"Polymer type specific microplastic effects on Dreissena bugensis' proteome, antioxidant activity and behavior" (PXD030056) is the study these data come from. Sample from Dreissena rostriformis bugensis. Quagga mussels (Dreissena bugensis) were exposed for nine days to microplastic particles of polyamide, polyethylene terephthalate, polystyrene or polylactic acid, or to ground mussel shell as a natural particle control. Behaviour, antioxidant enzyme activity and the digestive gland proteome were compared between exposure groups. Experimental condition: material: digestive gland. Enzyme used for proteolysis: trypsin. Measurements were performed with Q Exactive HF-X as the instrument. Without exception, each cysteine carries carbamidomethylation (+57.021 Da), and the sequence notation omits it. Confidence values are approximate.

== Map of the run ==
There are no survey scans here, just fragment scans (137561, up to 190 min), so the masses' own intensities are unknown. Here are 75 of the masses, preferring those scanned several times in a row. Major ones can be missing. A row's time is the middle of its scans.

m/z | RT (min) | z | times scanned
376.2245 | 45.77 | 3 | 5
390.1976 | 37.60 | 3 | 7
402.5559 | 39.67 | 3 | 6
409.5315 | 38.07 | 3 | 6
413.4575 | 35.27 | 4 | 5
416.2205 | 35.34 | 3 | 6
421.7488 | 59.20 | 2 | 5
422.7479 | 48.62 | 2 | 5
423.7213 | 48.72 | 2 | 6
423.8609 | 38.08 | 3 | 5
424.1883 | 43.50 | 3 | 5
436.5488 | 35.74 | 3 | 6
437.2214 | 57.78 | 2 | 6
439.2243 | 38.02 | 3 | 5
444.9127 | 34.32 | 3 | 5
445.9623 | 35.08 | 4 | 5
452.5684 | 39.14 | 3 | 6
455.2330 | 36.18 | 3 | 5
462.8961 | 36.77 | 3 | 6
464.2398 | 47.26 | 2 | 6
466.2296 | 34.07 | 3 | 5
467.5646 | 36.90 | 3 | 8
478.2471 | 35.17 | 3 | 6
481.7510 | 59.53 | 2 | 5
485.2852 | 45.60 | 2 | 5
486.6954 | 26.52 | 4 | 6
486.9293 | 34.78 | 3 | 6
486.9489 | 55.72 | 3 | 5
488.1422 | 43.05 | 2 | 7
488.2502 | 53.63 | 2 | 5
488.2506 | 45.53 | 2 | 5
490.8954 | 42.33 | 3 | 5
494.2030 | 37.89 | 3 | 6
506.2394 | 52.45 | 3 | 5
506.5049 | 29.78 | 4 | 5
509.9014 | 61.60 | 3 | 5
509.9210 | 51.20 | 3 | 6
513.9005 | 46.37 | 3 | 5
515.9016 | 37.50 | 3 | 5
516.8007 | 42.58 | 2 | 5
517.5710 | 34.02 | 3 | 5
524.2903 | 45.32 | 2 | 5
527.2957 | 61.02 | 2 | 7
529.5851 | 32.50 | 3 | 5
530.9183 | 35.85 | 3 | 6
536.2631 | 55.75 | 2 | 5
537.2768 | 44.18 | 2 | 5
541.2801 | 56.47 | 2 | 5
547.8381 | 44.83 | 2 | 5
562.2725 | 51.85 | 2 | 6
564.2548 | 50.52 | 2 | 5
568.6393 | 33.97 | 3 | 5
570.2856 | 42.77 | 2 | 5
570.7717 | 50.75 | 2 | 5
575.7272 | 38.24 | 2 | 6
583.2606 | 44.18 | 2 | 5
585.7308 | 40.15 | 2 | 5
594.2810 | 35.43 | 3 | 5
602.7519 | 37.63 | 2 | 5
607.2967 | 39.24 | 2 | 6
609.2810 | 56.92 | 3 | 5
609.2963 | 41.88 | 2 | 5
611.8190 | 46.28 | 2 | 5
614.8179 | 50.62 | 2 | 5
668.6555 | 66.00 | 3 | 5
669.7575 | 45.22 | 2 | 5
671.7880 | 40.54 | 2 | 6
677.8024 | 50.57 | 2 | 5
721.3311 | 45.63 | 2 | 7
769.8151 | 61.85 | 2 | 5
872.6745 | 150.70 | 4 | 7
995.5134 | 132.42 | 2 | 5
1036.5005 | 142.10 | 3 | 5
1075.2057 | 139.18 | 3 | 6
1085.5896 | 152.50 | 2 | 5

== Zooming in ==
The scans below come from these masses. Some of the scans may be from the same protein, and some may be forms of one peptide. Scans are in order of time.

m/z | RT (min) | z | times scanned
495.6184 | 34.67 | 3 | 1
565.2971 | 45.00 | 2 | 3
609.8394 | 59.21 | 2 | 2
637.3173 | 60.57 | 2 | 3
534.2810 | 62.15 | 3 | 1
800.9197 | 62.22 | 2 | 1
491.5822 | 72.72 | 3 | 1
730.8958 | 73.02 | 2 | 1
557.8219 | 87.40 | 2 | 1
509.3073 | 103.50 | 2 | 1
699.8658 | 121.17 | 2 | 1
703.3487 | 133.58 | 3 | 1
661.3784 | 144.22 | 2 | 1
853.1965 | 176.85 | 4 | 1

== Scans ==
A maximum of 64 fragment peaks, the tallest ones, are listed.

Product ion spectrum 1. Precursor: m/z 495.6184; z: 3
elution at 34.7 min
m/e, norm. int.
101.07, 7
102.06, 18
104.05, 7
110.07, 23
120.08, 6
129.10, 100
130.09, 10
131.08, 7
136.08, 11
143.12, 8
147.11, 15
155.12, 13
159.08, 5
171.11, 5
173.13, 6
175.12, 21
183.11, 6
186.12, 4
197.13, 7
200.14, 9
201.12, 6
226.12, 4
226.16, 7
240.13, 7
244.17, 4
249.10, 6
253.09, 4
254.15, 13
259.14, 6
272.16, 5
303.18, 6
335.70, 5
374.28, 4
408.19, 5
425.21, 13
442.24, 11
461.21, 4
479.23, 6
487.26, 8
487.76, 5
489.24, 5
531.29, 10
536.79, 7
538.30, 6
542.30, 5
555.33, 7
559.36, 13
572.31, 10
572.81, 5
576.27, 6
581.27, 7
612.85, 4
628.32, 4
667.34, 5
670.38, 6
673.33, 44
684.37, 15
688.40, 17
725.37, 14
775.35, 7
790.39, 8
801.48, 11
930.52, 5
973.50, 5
Fragment matches: 147.11: y1 | 374.28: y3 | 559.36: y5 | 688.40: y6 | 801.48: y7 | 930.52: y8 | 200.14: b2 | 442.24: b4 | 555.33: b5 | 684.37: b6 | 129.10: y1-H2O | 130.09: y1-NH3 | 670.38: y6-H2O | 335.70: y6-H2O++ | 183.11: b2-NH3 | 425.21: b4-NH3 | 538.30: b5-NH3 | 667.34: b6-NH3 | 101.07: immonium Q | 102.06: immonium E
First choice: KANQIEIEGQKVK (prob. 99%)

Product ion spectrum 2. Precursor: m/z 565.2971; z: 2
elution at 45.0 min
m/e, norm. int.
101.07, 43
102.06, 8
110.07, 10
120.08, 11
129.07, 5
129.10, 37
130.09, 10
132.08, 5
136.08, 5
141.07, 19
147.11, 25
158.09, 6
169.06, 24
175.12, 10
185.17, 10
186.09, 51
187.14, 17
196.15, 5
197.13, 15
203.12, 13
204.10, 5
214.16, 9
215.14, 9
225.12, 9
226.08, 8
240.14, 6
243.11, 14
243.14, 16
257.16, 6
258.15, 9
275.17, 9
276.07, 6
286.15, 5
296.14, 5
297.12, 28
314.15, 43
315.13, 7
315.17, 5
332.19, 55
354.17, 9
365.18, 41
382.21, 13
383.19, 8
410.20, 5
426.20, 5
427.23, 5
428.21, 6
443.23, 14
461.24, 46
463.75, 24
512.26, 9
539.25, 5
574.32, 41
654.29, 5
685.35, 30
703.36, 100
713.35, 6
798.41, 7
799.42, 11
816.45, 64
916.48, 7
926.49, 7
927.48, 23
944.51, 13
Fragment matches: 147.11: y1 | 275.17: y2 | 332.19: y3 | 461.24: y4 | 574.32: y5 | 703.36: y6 | 816.45: y7 | 944.51: y8 | 186.09: b2 | 314.15: b3 | 427.23: b4 | 129.10: y1-H2O | 130.09: y1-NH3 | 257.16: y2-H2O | 258.15: y2-NH3 | 315.17: y3-NH3 | 443.23: y4-H2O | 685.35: y6-H2O | 799.42: y7-NH3 | 926.49: y8-H2O | 927.48: y8-NH3 | 463.75: y8-H2O++ | 169.06: b2-NH3 | 296.14: b3-H2O | 297.12: b3-NH3 | 410.20: b4-NH3 | 539.25: b5-NH3 | 158.09: a2 | 286.15: a3 | 215.14: internal-IE-CO | 225.12: internal-IE-H2O | 243.11: internal-NQ | 243.14: internal-IE | 315.13: internal-EGQ | 428.21: internal-IEGQ | 101.07: immonium Q | 102.06: immonium E
First choice: ANQIEIEGQK (prob. 99%)

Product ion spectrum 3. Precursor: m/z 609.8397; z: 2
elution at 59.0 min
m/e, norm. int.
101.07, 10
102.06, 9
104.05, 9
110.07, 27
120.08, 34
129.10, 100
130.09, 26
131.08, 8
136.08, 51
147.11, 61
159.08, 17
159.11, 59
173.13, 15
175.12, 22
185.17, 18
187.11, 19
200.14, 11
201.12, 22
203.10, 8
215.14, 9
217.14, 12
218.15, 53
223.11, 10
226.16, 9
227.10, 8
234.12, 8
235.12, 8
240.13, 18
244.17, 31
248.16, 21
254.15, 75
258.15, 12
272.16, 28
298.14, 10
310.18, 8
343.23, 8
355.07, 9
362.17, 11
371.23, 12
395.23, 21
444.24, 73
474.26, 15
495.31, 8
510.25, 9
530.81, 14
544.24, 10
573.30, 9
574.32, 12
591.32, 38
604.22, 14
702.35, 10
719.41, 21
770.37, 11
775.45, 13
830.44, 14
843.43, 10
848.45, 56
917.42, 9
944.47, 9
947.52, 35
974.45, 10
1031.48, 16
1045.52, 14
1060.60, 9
Fragment matches: 147.11: y1 | 218.15: y2 | 444.24: y4 | 591.32: y5 | 719.41: y6 | 848.45: y7 | 947.52: y8 | 474.26: y8++ | 1060.60: y9 | 530.81: y9++ | 574.32: y10++ | 159.08: b2 | 272.16: b3 | 371.23: b4 | 775.45: b7 | 129.10: y1-H2O | 130.09: y1-NH3 | 200.14: y2-H2O | 201.12: y2-NH3 | 573.30: y5-H2O | 830.44: y7-H2O | 254.15: b3-H2O | 131.08: a2 | 244.17: a3 | 343.23: a4 | 227.10: internal-PE | 240.13: internal-EK-H2O | 258.15: internal-EK | 298.14: internal-PEA | 102.06: immonium E | 120.08: immonium F
First choice: ASLVEKFPEAK (prob. 99%)

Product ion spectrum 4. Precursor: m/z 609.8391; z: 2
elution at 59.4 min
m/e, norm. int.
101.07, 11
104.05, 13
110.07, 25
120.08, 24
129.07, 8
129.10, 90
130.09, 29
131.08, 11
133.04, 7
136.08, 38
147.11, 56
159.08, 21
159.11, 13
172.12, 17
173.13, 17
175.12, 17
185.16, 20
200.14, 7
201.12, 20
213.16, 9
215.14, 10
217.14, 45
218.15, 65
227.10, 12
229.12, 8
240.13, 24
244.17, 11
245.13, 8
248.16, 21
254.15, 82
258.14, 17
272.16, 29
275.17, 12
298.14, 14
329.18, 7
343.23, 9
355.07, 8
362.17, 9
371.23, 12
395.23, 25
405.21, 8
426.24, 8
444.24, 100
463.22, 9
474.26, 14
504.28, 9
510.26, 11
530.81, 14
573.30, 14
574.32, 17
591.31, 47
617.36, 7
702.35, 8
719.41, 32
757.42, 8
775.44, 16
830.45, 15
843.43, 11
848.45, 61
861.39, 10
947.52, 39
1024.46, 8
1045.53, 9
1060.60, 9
The same precursor as scan 3 and at about the same time. The peaks in common include scan 3's y5, y6, y7, y8, y8++, y9, y9++ and y10++.
Fragment matches: 147.11: y1 | 218.15: y2 | 444.24: y4 | 591.31: y5 | 719.41: y6 | 848.45: y7 | 947.52: y8 | 474.26: y8++ | 1060.60: y9 | 530.81: y9++ | 574.32: y10++ | 159.08: b2 | 272.16: b3 | 371.23: b4 | 775.44: b7 | 129.10: y1-H2O | 130.09: y1-NH3 | 200.14: y2-H2O | 201.12: y2-NH3 | 329.18: y3-H2O | 426.24: y4-H2O | 573.30: y5-H2O | 830.45: y7-H2O | 254.15: b3-H2O | 757.42: b7-H2O | 131.08: a2 | 244.17: a3 | 343.23: a4 | 185.16: internal-LV-CO | 213.16: internal-LV | 227.10: internal-PE | 229.12: internal-VE | 240.13: internal-EK-H2O | 245.13: internal-FP | 258.14: internal-EK | 298.14: internal-PEA | 405.21: internal-EKF | 504.28: internal-VEKF | 120.08: immonium F
First choice: ASLVEKFPEAK (prob. 99%)

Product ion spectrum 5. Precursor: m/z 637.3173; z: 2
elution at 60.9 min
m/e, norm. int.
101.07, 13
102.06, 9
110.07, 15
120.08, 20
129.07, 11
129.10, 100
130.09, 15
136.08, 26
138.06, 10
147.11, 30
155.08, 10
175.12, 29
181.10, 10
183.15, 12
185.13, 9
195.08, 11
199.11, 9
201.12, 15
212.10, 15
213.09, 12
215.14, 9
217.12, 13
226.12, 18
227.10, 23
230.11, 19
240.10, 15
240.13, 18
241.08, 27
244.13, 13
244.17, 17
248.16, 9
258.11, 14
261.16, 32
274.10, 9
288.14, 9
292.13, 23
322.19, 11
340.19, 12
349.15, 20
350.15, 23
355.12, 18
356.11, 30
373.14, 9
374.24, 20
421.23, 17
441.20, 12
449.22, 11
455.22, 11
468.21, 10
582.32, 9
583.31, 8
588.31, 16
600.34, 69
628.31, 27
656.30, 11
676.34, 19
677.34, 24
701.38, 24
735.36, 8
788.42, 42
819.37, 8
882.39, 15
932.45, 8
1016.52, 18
Fragment matches: 147.11: y1 | 261.16: y2 | 374.24: y3 | 600.34: y5 | 701.38: y6 | 788.42: y7 | 1016.52: y9 | 258.11: b2 | 373.14: b3 | 129.10: y1-H2O | 130.09: y1-NH3 | 244.13: y2-NH3 | 582.32: y5-H2O | 583.31: y5-NH3 | 240.10: b2-H2O | 241.08: b2-NH3 | 355.12: b3-H2O | 356.11: b3-NH3 | 468.21: b4-H2O | 656.30: b6-H2O | 882.39: b8-H2O | 101.07: a1 | 230.11: a2 | 628.31: parent-H2O++ | 181.10: internal-TP-H2O | 199.11: internal-TP | 201.12: internal-LS | 227.10: internal-PE | 102.06: immonium E
First choice: QEDLSTPELNK (prob. 99%)

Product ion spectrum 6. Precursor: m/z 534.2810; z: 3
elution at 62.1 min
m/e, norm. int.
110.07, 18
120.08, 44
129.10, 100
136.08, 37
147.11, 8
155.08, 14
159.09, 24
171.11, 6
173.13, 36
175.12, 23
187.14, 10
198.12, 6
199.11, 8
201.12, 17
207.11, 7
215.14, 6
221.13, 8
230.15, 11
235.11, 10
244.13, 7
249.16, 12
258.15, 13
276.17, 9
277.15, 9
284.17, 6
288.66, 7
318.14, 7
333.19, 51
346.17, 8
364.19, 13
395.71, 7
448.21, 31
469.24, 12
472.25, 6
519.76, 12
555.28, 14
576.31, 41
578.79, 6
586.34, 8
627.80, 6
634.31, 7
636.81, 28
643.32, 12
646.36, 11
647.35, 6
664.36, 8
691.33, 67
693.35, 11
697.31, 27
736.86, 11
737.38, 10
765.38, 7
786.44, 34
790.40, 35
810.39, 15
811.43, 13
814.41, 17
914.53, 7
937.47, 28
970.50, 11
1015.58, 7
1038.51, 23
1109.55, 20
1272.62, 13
Fragment matches: 175.12: y1 | 333.19: y3 | 448.21: y4 | 576.31: y5 | 288.66: y5++ | 691.33: y6 | 346.17: y6++ | 790.40: y7 | 395.71: y7++ | 937.47: y8 | 469.24: y8++ | 1038.51: y9 | 519.76: y9++ | 1109.55: y10 | 555.28: y10++ | 1272.62: y11 | 636.81: y11++ | 693.35: y12++ | 736.86: y13++ | 664.36: b6 | 811.43: b7 | 627.80: y11-H2O++ | 198.12: b2-H2O | 199.11: b2-NH3 | 646.36: b6-H2O | 173.13: internal-SI-CO | 201.12: internal-SI | 207.11: internal-YA-CO | 235.11: internal-YA | 244.13: internal-DK | 249.16: internal-IY-CO | 277.15: internal-IY | 364.19: internal-SIY | 120.08: immonium F | 136.08: immonium Y
First choice: KSIYATFVDKDTGR (prob. 99%)

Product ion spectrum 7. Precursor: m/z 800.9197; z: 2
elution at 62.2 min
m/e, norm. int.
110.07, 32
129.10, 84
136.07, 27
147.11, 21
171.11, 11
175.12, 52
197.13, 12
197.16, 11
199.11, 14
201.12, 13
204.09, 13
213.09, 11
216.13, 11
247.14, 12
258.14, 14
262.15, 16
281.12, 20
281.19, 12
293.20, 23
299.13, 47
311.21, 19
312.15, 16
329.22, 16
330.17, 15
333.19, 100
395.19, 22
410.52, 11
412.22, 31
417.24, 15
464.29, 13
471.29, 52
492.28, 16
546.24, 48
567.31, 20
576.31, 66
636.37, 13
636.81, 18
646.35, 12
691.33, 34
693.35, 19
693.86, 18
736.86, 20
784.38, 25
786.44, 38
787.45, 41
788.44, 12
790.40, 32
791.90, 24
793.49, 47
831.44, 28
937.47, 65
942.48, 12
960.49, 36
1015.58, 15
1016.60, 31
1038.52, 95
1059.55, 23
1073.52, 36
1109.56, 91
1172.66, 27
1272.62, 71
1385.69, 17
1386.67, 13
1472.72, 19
The same neutral mass as scan 6, in a different charge state and at about the same time. Shared peaks include scan 6's y7, y8, y9, y10, y11, y11++, y12++ and y13++.
Fragment matches: 175.12: y1 | 333.19: y3 | 576.31: y5 | 691.33: y6 | 790.40: y7 | 937.47: y8 | 1038.52: y9 | 1109.56: y10 | 1272.62: y11 | 636.81: y11++ | 1385.69: y12 | 693.35: y12++ | 1472.72: y13 | 736.86: y13++ | 216.13: b2 | 329.22: b3 | 492.28: b4 | 199.11: b2-NH3 | 311.21: b3-H2O | 646.35: b6-H2O | 464.29: a4 | 791.90: parent-H2O++ | 201.12: internal-SI | 247.14: internal-FV | 136.07: immonium Y
First choice: KSIYATFVDKDTGR (prob. 99%)

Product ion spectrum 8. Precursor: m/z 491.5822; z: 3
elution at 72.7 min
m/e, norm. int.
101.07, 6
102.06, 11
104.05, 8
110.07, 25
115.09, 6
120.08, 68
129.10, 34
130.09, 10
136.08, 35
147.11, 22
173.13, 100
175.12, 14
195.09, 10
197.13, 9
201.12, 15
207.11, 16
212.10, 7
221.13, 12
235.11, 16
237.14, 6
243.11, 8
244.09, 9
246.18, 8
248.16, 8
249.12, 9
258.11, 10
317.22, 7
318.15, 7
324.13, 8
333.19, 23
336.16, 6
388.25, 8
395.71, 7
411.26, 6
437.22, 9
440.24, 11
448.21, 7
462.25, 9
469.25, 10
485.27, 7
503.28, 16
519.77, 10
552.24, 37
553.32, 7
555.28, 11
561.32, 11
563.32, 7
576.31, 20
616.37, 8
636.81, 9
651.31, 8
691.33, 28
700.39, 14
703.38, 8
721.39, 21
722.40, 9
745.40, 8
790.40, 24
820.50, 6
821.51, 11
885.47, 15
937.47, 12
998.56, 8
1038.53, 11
Compared with scan 6, the neutral mass is about 128.10 Da lighter. The peaks in common include scan 6's y6, y7, y7++, y8, y9, y9++, y10++ and y11++.
Fragment matches: 175.12: y1 | 333.19: y3 | 448.21: y4 | 576.31: y5 | 691.33: y6 | 790.40: y7 | 395.71: y7++ | 937.47: y8 | 1038.53: y9 | 519.77: y9++ | 555.28: y10++ | 636.81: y11++ | 201.12: b2 | 173.13: a2 | 207.11: internal-YA-CO | 221.13: internal-TF-CO | 235.11: internal-YA | 249.12: internal-TF | 318.15: internal-YAT-H2O | 336.16: internal-YAT | 120.08: immonium F | 136.08: immonium Y
First choice: SIYATFVDKDTGR (prob. 99%)
Further peaks fit a co-eluting peptide: ACNQLGQFLQHR/3 at m/z 491.24, with 440.24: y3 | 553.32: y4 | 700.39: y5 | 885.47: y7 | 998.56: y8

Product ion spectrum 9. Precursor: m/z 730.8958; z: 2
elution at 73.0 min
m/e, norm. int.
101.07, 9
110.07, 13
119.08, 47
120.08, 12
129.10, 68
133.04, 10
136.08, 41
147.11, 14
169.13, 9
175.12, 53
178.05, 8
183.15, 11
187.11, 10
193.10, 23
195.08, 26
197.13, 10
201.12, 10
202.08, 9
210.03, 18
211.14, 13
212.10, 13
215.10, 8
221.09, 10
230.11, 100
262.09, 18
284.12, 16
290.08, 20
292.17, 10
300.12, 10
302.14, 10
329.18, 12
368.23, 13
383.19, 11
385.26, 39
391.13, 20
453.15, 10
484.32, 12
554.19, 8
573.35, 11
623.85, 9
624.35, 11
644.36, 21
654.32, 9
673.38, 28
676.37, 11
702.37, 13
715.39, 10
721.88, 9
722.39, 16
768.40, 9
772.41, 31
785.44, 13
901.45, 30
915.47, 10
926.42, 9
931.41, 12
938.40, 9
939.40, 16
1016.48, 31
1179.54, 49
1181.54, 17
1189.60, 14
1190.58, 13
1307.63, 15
Fragment matches: 175.12: y1 | 573.35: y4 | 623.85: y10++ | 673.38: y11++ | 215.10: b2 | 302.14: b3 | 676.37: b6 | 768.40: y6-NH3 | 915.47: y7-NH3 | 284.12: b3-H2O | 383.19: b4-H2O | 187.11: a2 | 722.39: parent-NH3++ | 120.08: immonium F | 624.35: y10++ isotope
First choice: DVSVKFPDELRR (prob. 99%)

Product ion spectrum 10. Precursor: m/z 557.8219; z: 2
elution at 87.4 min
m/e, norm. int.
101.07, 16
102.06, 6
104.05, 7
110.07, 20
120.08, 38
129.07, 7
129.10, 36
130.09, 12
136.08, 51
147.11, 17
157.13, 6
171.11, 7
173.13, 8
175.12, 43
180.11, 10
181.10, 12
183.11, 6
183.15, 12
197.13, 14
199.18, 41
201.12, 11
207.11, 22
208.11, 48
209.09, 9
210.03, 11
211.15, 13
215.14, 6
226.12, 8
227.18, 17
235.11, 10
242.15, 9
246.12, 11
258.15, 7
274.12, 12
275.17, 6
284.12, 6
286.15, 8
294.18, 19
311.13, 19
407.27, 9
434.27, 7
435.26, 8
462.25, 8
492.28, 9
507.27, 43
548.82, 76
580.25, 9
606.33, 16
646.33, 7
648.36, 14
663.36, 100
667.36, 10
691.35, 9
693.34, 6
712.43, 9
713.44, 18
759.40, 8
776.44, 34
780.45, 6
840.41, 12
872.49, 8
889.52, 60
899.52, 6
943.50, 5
Fragment matches: 175.12: y1 | 507.27: y4 | 606.33: y5 | 663.36: y6 | 776.44: y7 | 889.52: y8 | 226.12: b2 | 286.15: y2-NH3 | 646.33: y6-NH3 | 872.49: y8-NH3 | 208.11: b2-H2O | 209.09: b2-NH3 | 434.27: b4-H2O | 435.26: b4-NH3 | 492.28: b5-NH3 | 101.07: a1 | 548.82: parent-H2O++ | 171.11: internal-LG | 183.15: internal-PL-CO | 199.18: internal-LL-CO | 211.15: internal-PL | 227.18: internal-LL | 120.08: immonium F
First choice: QPLLGVGFQR (prob. 99%)

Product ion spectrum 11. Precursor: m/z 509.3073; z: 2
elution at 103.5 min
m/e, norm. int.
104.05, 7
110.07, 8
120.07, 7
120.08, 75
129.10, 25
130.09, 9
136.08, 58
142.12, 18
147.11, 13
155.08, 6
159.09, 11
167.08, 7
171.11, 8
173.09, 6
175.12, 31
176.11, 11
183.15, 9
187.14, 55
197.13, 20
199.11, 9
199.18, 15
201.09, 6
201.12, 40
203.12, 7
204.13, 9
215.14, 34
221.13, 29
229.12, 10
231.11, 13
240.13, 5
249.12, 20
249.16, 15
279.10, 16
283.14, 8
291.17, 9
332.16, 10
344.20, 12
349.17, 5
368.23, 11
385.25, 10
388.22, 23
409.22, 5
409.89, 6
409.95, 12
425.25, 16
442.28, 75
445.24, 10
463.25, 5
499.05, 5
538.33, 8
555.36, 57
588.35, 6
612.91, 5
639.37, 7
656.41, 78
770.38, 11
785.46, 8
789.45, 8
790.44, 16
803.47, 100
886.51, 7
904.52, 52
Fragment matches: 175.12: y1 | 385.25: y3 | 442.28: y4 | 555.36: y5 | 656.41: y6 | 803.47: y7 | 904.52: y8 | 215.14: b2 | 463.25: b4 | 368.23: y3-NH3 | 425.25: y4-NH3 | 538.33: y5-NH3 | 639.37: y6-NH3 | 785.46: y7-H2O | 886.51: y8-H2O | 197.13: b2-H2O | 344.20: b3-H2O | 445.24: b4-H2O | 187.14: a2 | 155.08: internal-GP | 171.11: internal-IG | 221.13: internal-TF-CO | 231.11: internal-TF-H2O | 249.12: internal-TF | 120.08: immonium F
First choice: ITFTIGPIR (prob. 99%)

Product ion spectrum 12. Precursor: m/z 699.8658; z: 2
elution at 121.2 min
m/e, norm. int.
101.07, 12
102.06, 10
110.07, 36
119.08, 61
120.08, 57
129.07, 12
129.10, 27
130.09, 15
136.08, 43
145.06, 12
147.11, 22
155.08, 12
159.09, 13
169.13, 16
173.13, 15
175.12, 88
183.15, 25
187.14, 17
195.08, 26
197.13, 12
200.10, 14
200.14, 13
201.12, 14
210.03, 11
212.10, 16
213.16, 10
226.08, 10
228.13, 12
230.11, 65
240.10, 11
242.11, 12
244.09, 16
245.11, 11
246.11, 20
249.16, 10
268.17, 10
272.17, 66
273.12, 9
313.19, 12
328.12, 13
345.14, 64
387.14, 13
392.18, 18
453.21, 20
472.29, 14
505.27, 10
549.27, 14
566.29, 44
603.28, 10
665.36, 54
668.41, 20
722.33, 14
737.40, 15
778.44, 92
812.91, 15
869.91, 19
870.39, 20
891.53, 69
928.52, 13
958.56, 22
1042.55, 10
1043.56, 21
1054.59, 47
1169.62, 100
Fragment matches: 175.12: y1 | 453.21: y3 | 566.29: y4 | 665.36: y5 | 778.44: y6 | 891.53: y7 | 1054.59: y8 | 1169.62: y9 | 230.11: b2 | 345.14: b3 | 273.12: y2-NH3 | 549.27: y4-NH3 | 212.10: b2-H2O | 328.12: b3-NH3 | 603.28: b5-H2O | 928.52: b8-H2O | 213.16: internal-LV | 244.09: internal-QD | 392.18: internal-DYL | 101.07: immonium Q | 136.08: immonium Y
First choice: TQDYLLVLYDR (prob. 99%)

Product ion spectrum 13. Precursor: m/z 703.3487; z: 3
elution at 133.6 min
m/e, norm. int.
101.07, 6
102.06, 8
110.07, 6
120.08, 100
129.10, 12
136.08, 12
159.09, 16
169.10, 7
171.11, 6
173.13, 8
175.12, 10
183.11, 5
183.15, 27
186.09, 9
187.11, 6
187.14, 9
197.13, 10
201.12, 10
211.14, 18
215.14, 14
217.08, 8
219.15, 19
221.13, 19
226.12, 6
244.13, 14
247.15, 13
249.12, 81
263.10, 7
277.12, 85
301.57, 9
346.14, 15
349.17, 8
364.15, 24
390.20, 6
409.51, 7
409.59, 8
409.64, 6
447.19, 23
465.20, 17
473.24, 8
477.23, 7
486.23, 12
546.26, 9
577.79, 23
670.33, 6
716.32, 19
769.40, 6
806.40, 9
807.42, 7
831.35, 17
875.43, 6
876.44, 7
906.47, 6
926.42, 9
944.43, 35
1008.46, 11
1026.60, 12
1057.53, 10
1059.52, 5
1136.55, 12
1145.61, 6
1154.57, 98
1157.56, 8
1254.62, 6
Fragment matches: 349.17: y3 | 486.23: y4 | 716.32: y6 | 831.35: y7 | 944.43: y8 | 1154.57: y10 | 577.79: y10++ | 277.12: b2 | 390.20: b3 | 129.10: y1-H2O | 244.13: y2-H2O | 926.42: y8-H2O | 1136.55: y10-H2O | 473.24: b4-H2O | 249.12: a2 | 173.13: internal-TV-CO | 183.11: internal-TV-H2O | 183.15: internal-PI-CO | 187.14: internal-IT-CO | 197.13: internal-VP | 201.12: internal-TV | 211.14: internal-PI | 215.14: internal-IT | 217.08: internal-DT | 263.10: internal-FD | 346.14: internal-TFD-H2O | 364.15: internal-TFD | 465.20: internal-TFDT | 477.23: internal-ITFD | 102.06: immonium E | 110.07: immonium H | 120.08: immonium F
First choice: FEITFDTVPILDTEHSDK as its M+1 isotope (prob. 99%)

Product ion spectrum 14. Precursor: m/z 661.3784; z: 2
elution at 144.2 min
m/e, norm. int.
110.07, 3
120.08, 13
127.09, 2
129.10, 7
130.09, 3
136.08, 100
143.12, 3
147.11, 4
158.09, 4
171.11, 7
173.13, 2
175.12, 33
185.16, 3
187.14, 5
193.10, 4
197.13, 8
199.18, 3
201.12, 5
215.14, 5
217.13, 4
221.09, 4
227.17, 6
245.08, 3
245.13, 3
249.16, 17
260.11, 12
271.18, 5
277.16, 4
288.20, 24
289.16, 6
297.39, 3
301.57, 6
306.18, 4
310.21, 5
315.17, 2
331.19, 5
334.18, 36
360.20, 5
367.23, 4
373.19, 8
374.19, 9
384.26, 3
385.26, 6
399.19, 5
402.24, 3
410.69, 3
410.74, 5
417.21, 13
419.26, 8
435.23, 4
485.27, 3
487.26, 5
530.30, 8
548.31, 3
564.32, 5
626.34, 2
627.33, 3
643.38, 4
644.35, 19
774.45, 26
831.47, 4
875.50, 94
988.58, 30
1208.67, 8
Fragment matches: 175.12: y1 | 288.20: y2 | 564.32: y4 | 331.19: y5++ | 774.45: y6 | 875.50: y7 | 988.58: y8 | 1208.67: y10 | 171.11: b2 | 334.18: b3 | 548.31: b5 | 158.09: y1-NH3 | 271.18: y2-NH3 | 530.30: b5-H2O | 643.38: b6-H2O | 143.12: a2 | 306.18: a3 | 187.14: internal-IT-CO | 193.10: internal-GY-CO | 197.13: internal-IT-H2O | 215.14: internal-IT | 217.13: internal-PF-CO | 221.09: internal-GY | 245.13: internal-PF | 249.16: internal-YI-CO | 277.16: internal-YI | 435.23: internal-GYIT | 120.08: immonium F | 136.08: immonium Y
First choice: LGYITLPFEIR (prob. 99%)

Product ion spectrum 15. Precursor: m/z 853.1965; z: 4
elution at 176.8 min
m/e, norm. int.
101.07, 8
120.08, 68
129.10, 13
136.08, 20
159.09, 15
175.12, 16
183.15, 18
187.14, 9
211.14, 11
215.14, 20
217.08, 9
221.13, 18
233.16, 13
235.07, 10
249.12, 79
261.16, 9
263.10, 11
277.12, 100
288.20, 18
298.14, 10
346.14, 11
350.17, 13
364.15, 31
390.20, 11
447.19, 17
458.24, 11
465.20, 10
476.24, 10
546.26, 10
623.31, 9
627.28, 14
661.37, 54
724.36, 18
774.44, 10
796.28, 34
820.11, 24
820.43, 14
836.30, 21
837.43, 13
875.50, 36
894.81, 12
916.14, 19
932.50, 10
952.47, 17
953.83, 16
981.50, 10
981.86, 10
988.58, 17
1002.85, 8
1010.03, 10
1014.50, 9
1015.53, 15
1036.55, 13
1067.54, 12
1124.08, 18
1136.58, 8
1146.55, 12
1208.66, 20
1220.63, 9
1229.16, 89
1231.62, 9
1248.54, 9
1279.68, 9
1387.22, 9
Relative to scan 14, the neutral mass is about 2088.01 Da heavier. Recurring here: scan 14's y1, y2, y6, y7, y8 and y10.
Fragment matches: 175.12: y1 | 288.20: y2 | 661.37: y5 | 774.44: y6 | 875.50: y7 | 988.58: y8 | 1208.66: y10 | 1010.03: y17++ | 1067.54: y18++ | 1124.08: y19++ | 1229.16: y21++ | 277.12: b2 | 390.20: b3 | 1220.63: y21-NH3++ | 249.12: a2 | 183.15: internal-PI-CO | 187.14: internal-IT-CO | 211.14: internal-PI | 215.14: internal-IT | 217.08: internal-DT | 263.10: internal-FD | 346.14: internal-TFD-H2O | 364.15: internal-TFD | 465.20: internal-TFDT | 120.08: immonium F | 136.08: immonium Y
First choice: FEITFDTVPILDTEHSDKLGYITLPFEIR (prob. 90%)

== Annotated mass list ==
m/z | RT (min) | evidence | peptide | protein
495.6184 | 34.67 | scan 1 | KANQIEIEGQKVK | Uncharacterized protein (A0A9D4M8K8)
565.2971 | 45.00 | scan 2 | ANQIEIEGQK | Uncharacterized protein (A0A9D4M8K8)
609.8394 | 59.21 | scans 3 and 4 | ASLVEKFPEAK | Uncharacterized protein (A0A9D4M8K8)
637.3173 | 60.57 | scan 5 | QEDLSTPELNK | Uncharacterized protein (A0A9D4M8K8)
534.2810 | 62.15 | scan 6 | KSIYATFVDKDTGR | Uncharacterized protein (A0A9D4M8K8)
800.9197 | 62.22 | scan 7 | KSIYATFVDKDTGR | Uncharacterized protein (A0A9D4M8K8)
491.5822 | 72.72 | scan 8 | SIYATFVDKDTGR | Uncharacterized protein (A0A9D4M8K8)
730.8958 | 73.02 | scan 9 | DVSVKFPDELRR | Uncharacterized protein (A0A9D4M8K8)
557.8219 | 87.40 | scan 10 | QPLLGVGFQR | Uncharacterized protein (A0A9D4M8K8)
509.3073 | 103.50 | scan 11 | ITFTIGPIR | Uncharacterized protein (A0A9D4M8K8)
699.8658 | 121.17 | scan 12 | TQDYLLVLYDR | Uncharacterized protein (A0A9D4M8K8)
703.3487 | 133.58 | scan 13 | FEITFDTVPILDTEHSDK as its M+1 isotope | Uncharacterized protein (A0A9D4M8K8)
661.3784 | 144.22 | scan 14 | LGYITLPFEIR | Uncharacterized protein (A0A9D4M8K8)
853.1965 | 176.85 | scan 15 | FEITFDTVPILDTEHSDKLGYITLPFEIR | Uncharacterized protein (A0A9D4M8K8)

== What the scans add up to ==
- Scans 1, 2, 3, 4, 5, 6, 7, 8, 9, 10, 11, 12, 13, 14 and 15: 13 peptides of Uncharacterized protein (DPMN_034226, A0A9D4M8K8, Dreissena polymorpha). These scans cover residues 6-25, 33-72, 83-94, 123-147, 176-188 and 231-240 of its 341 residues.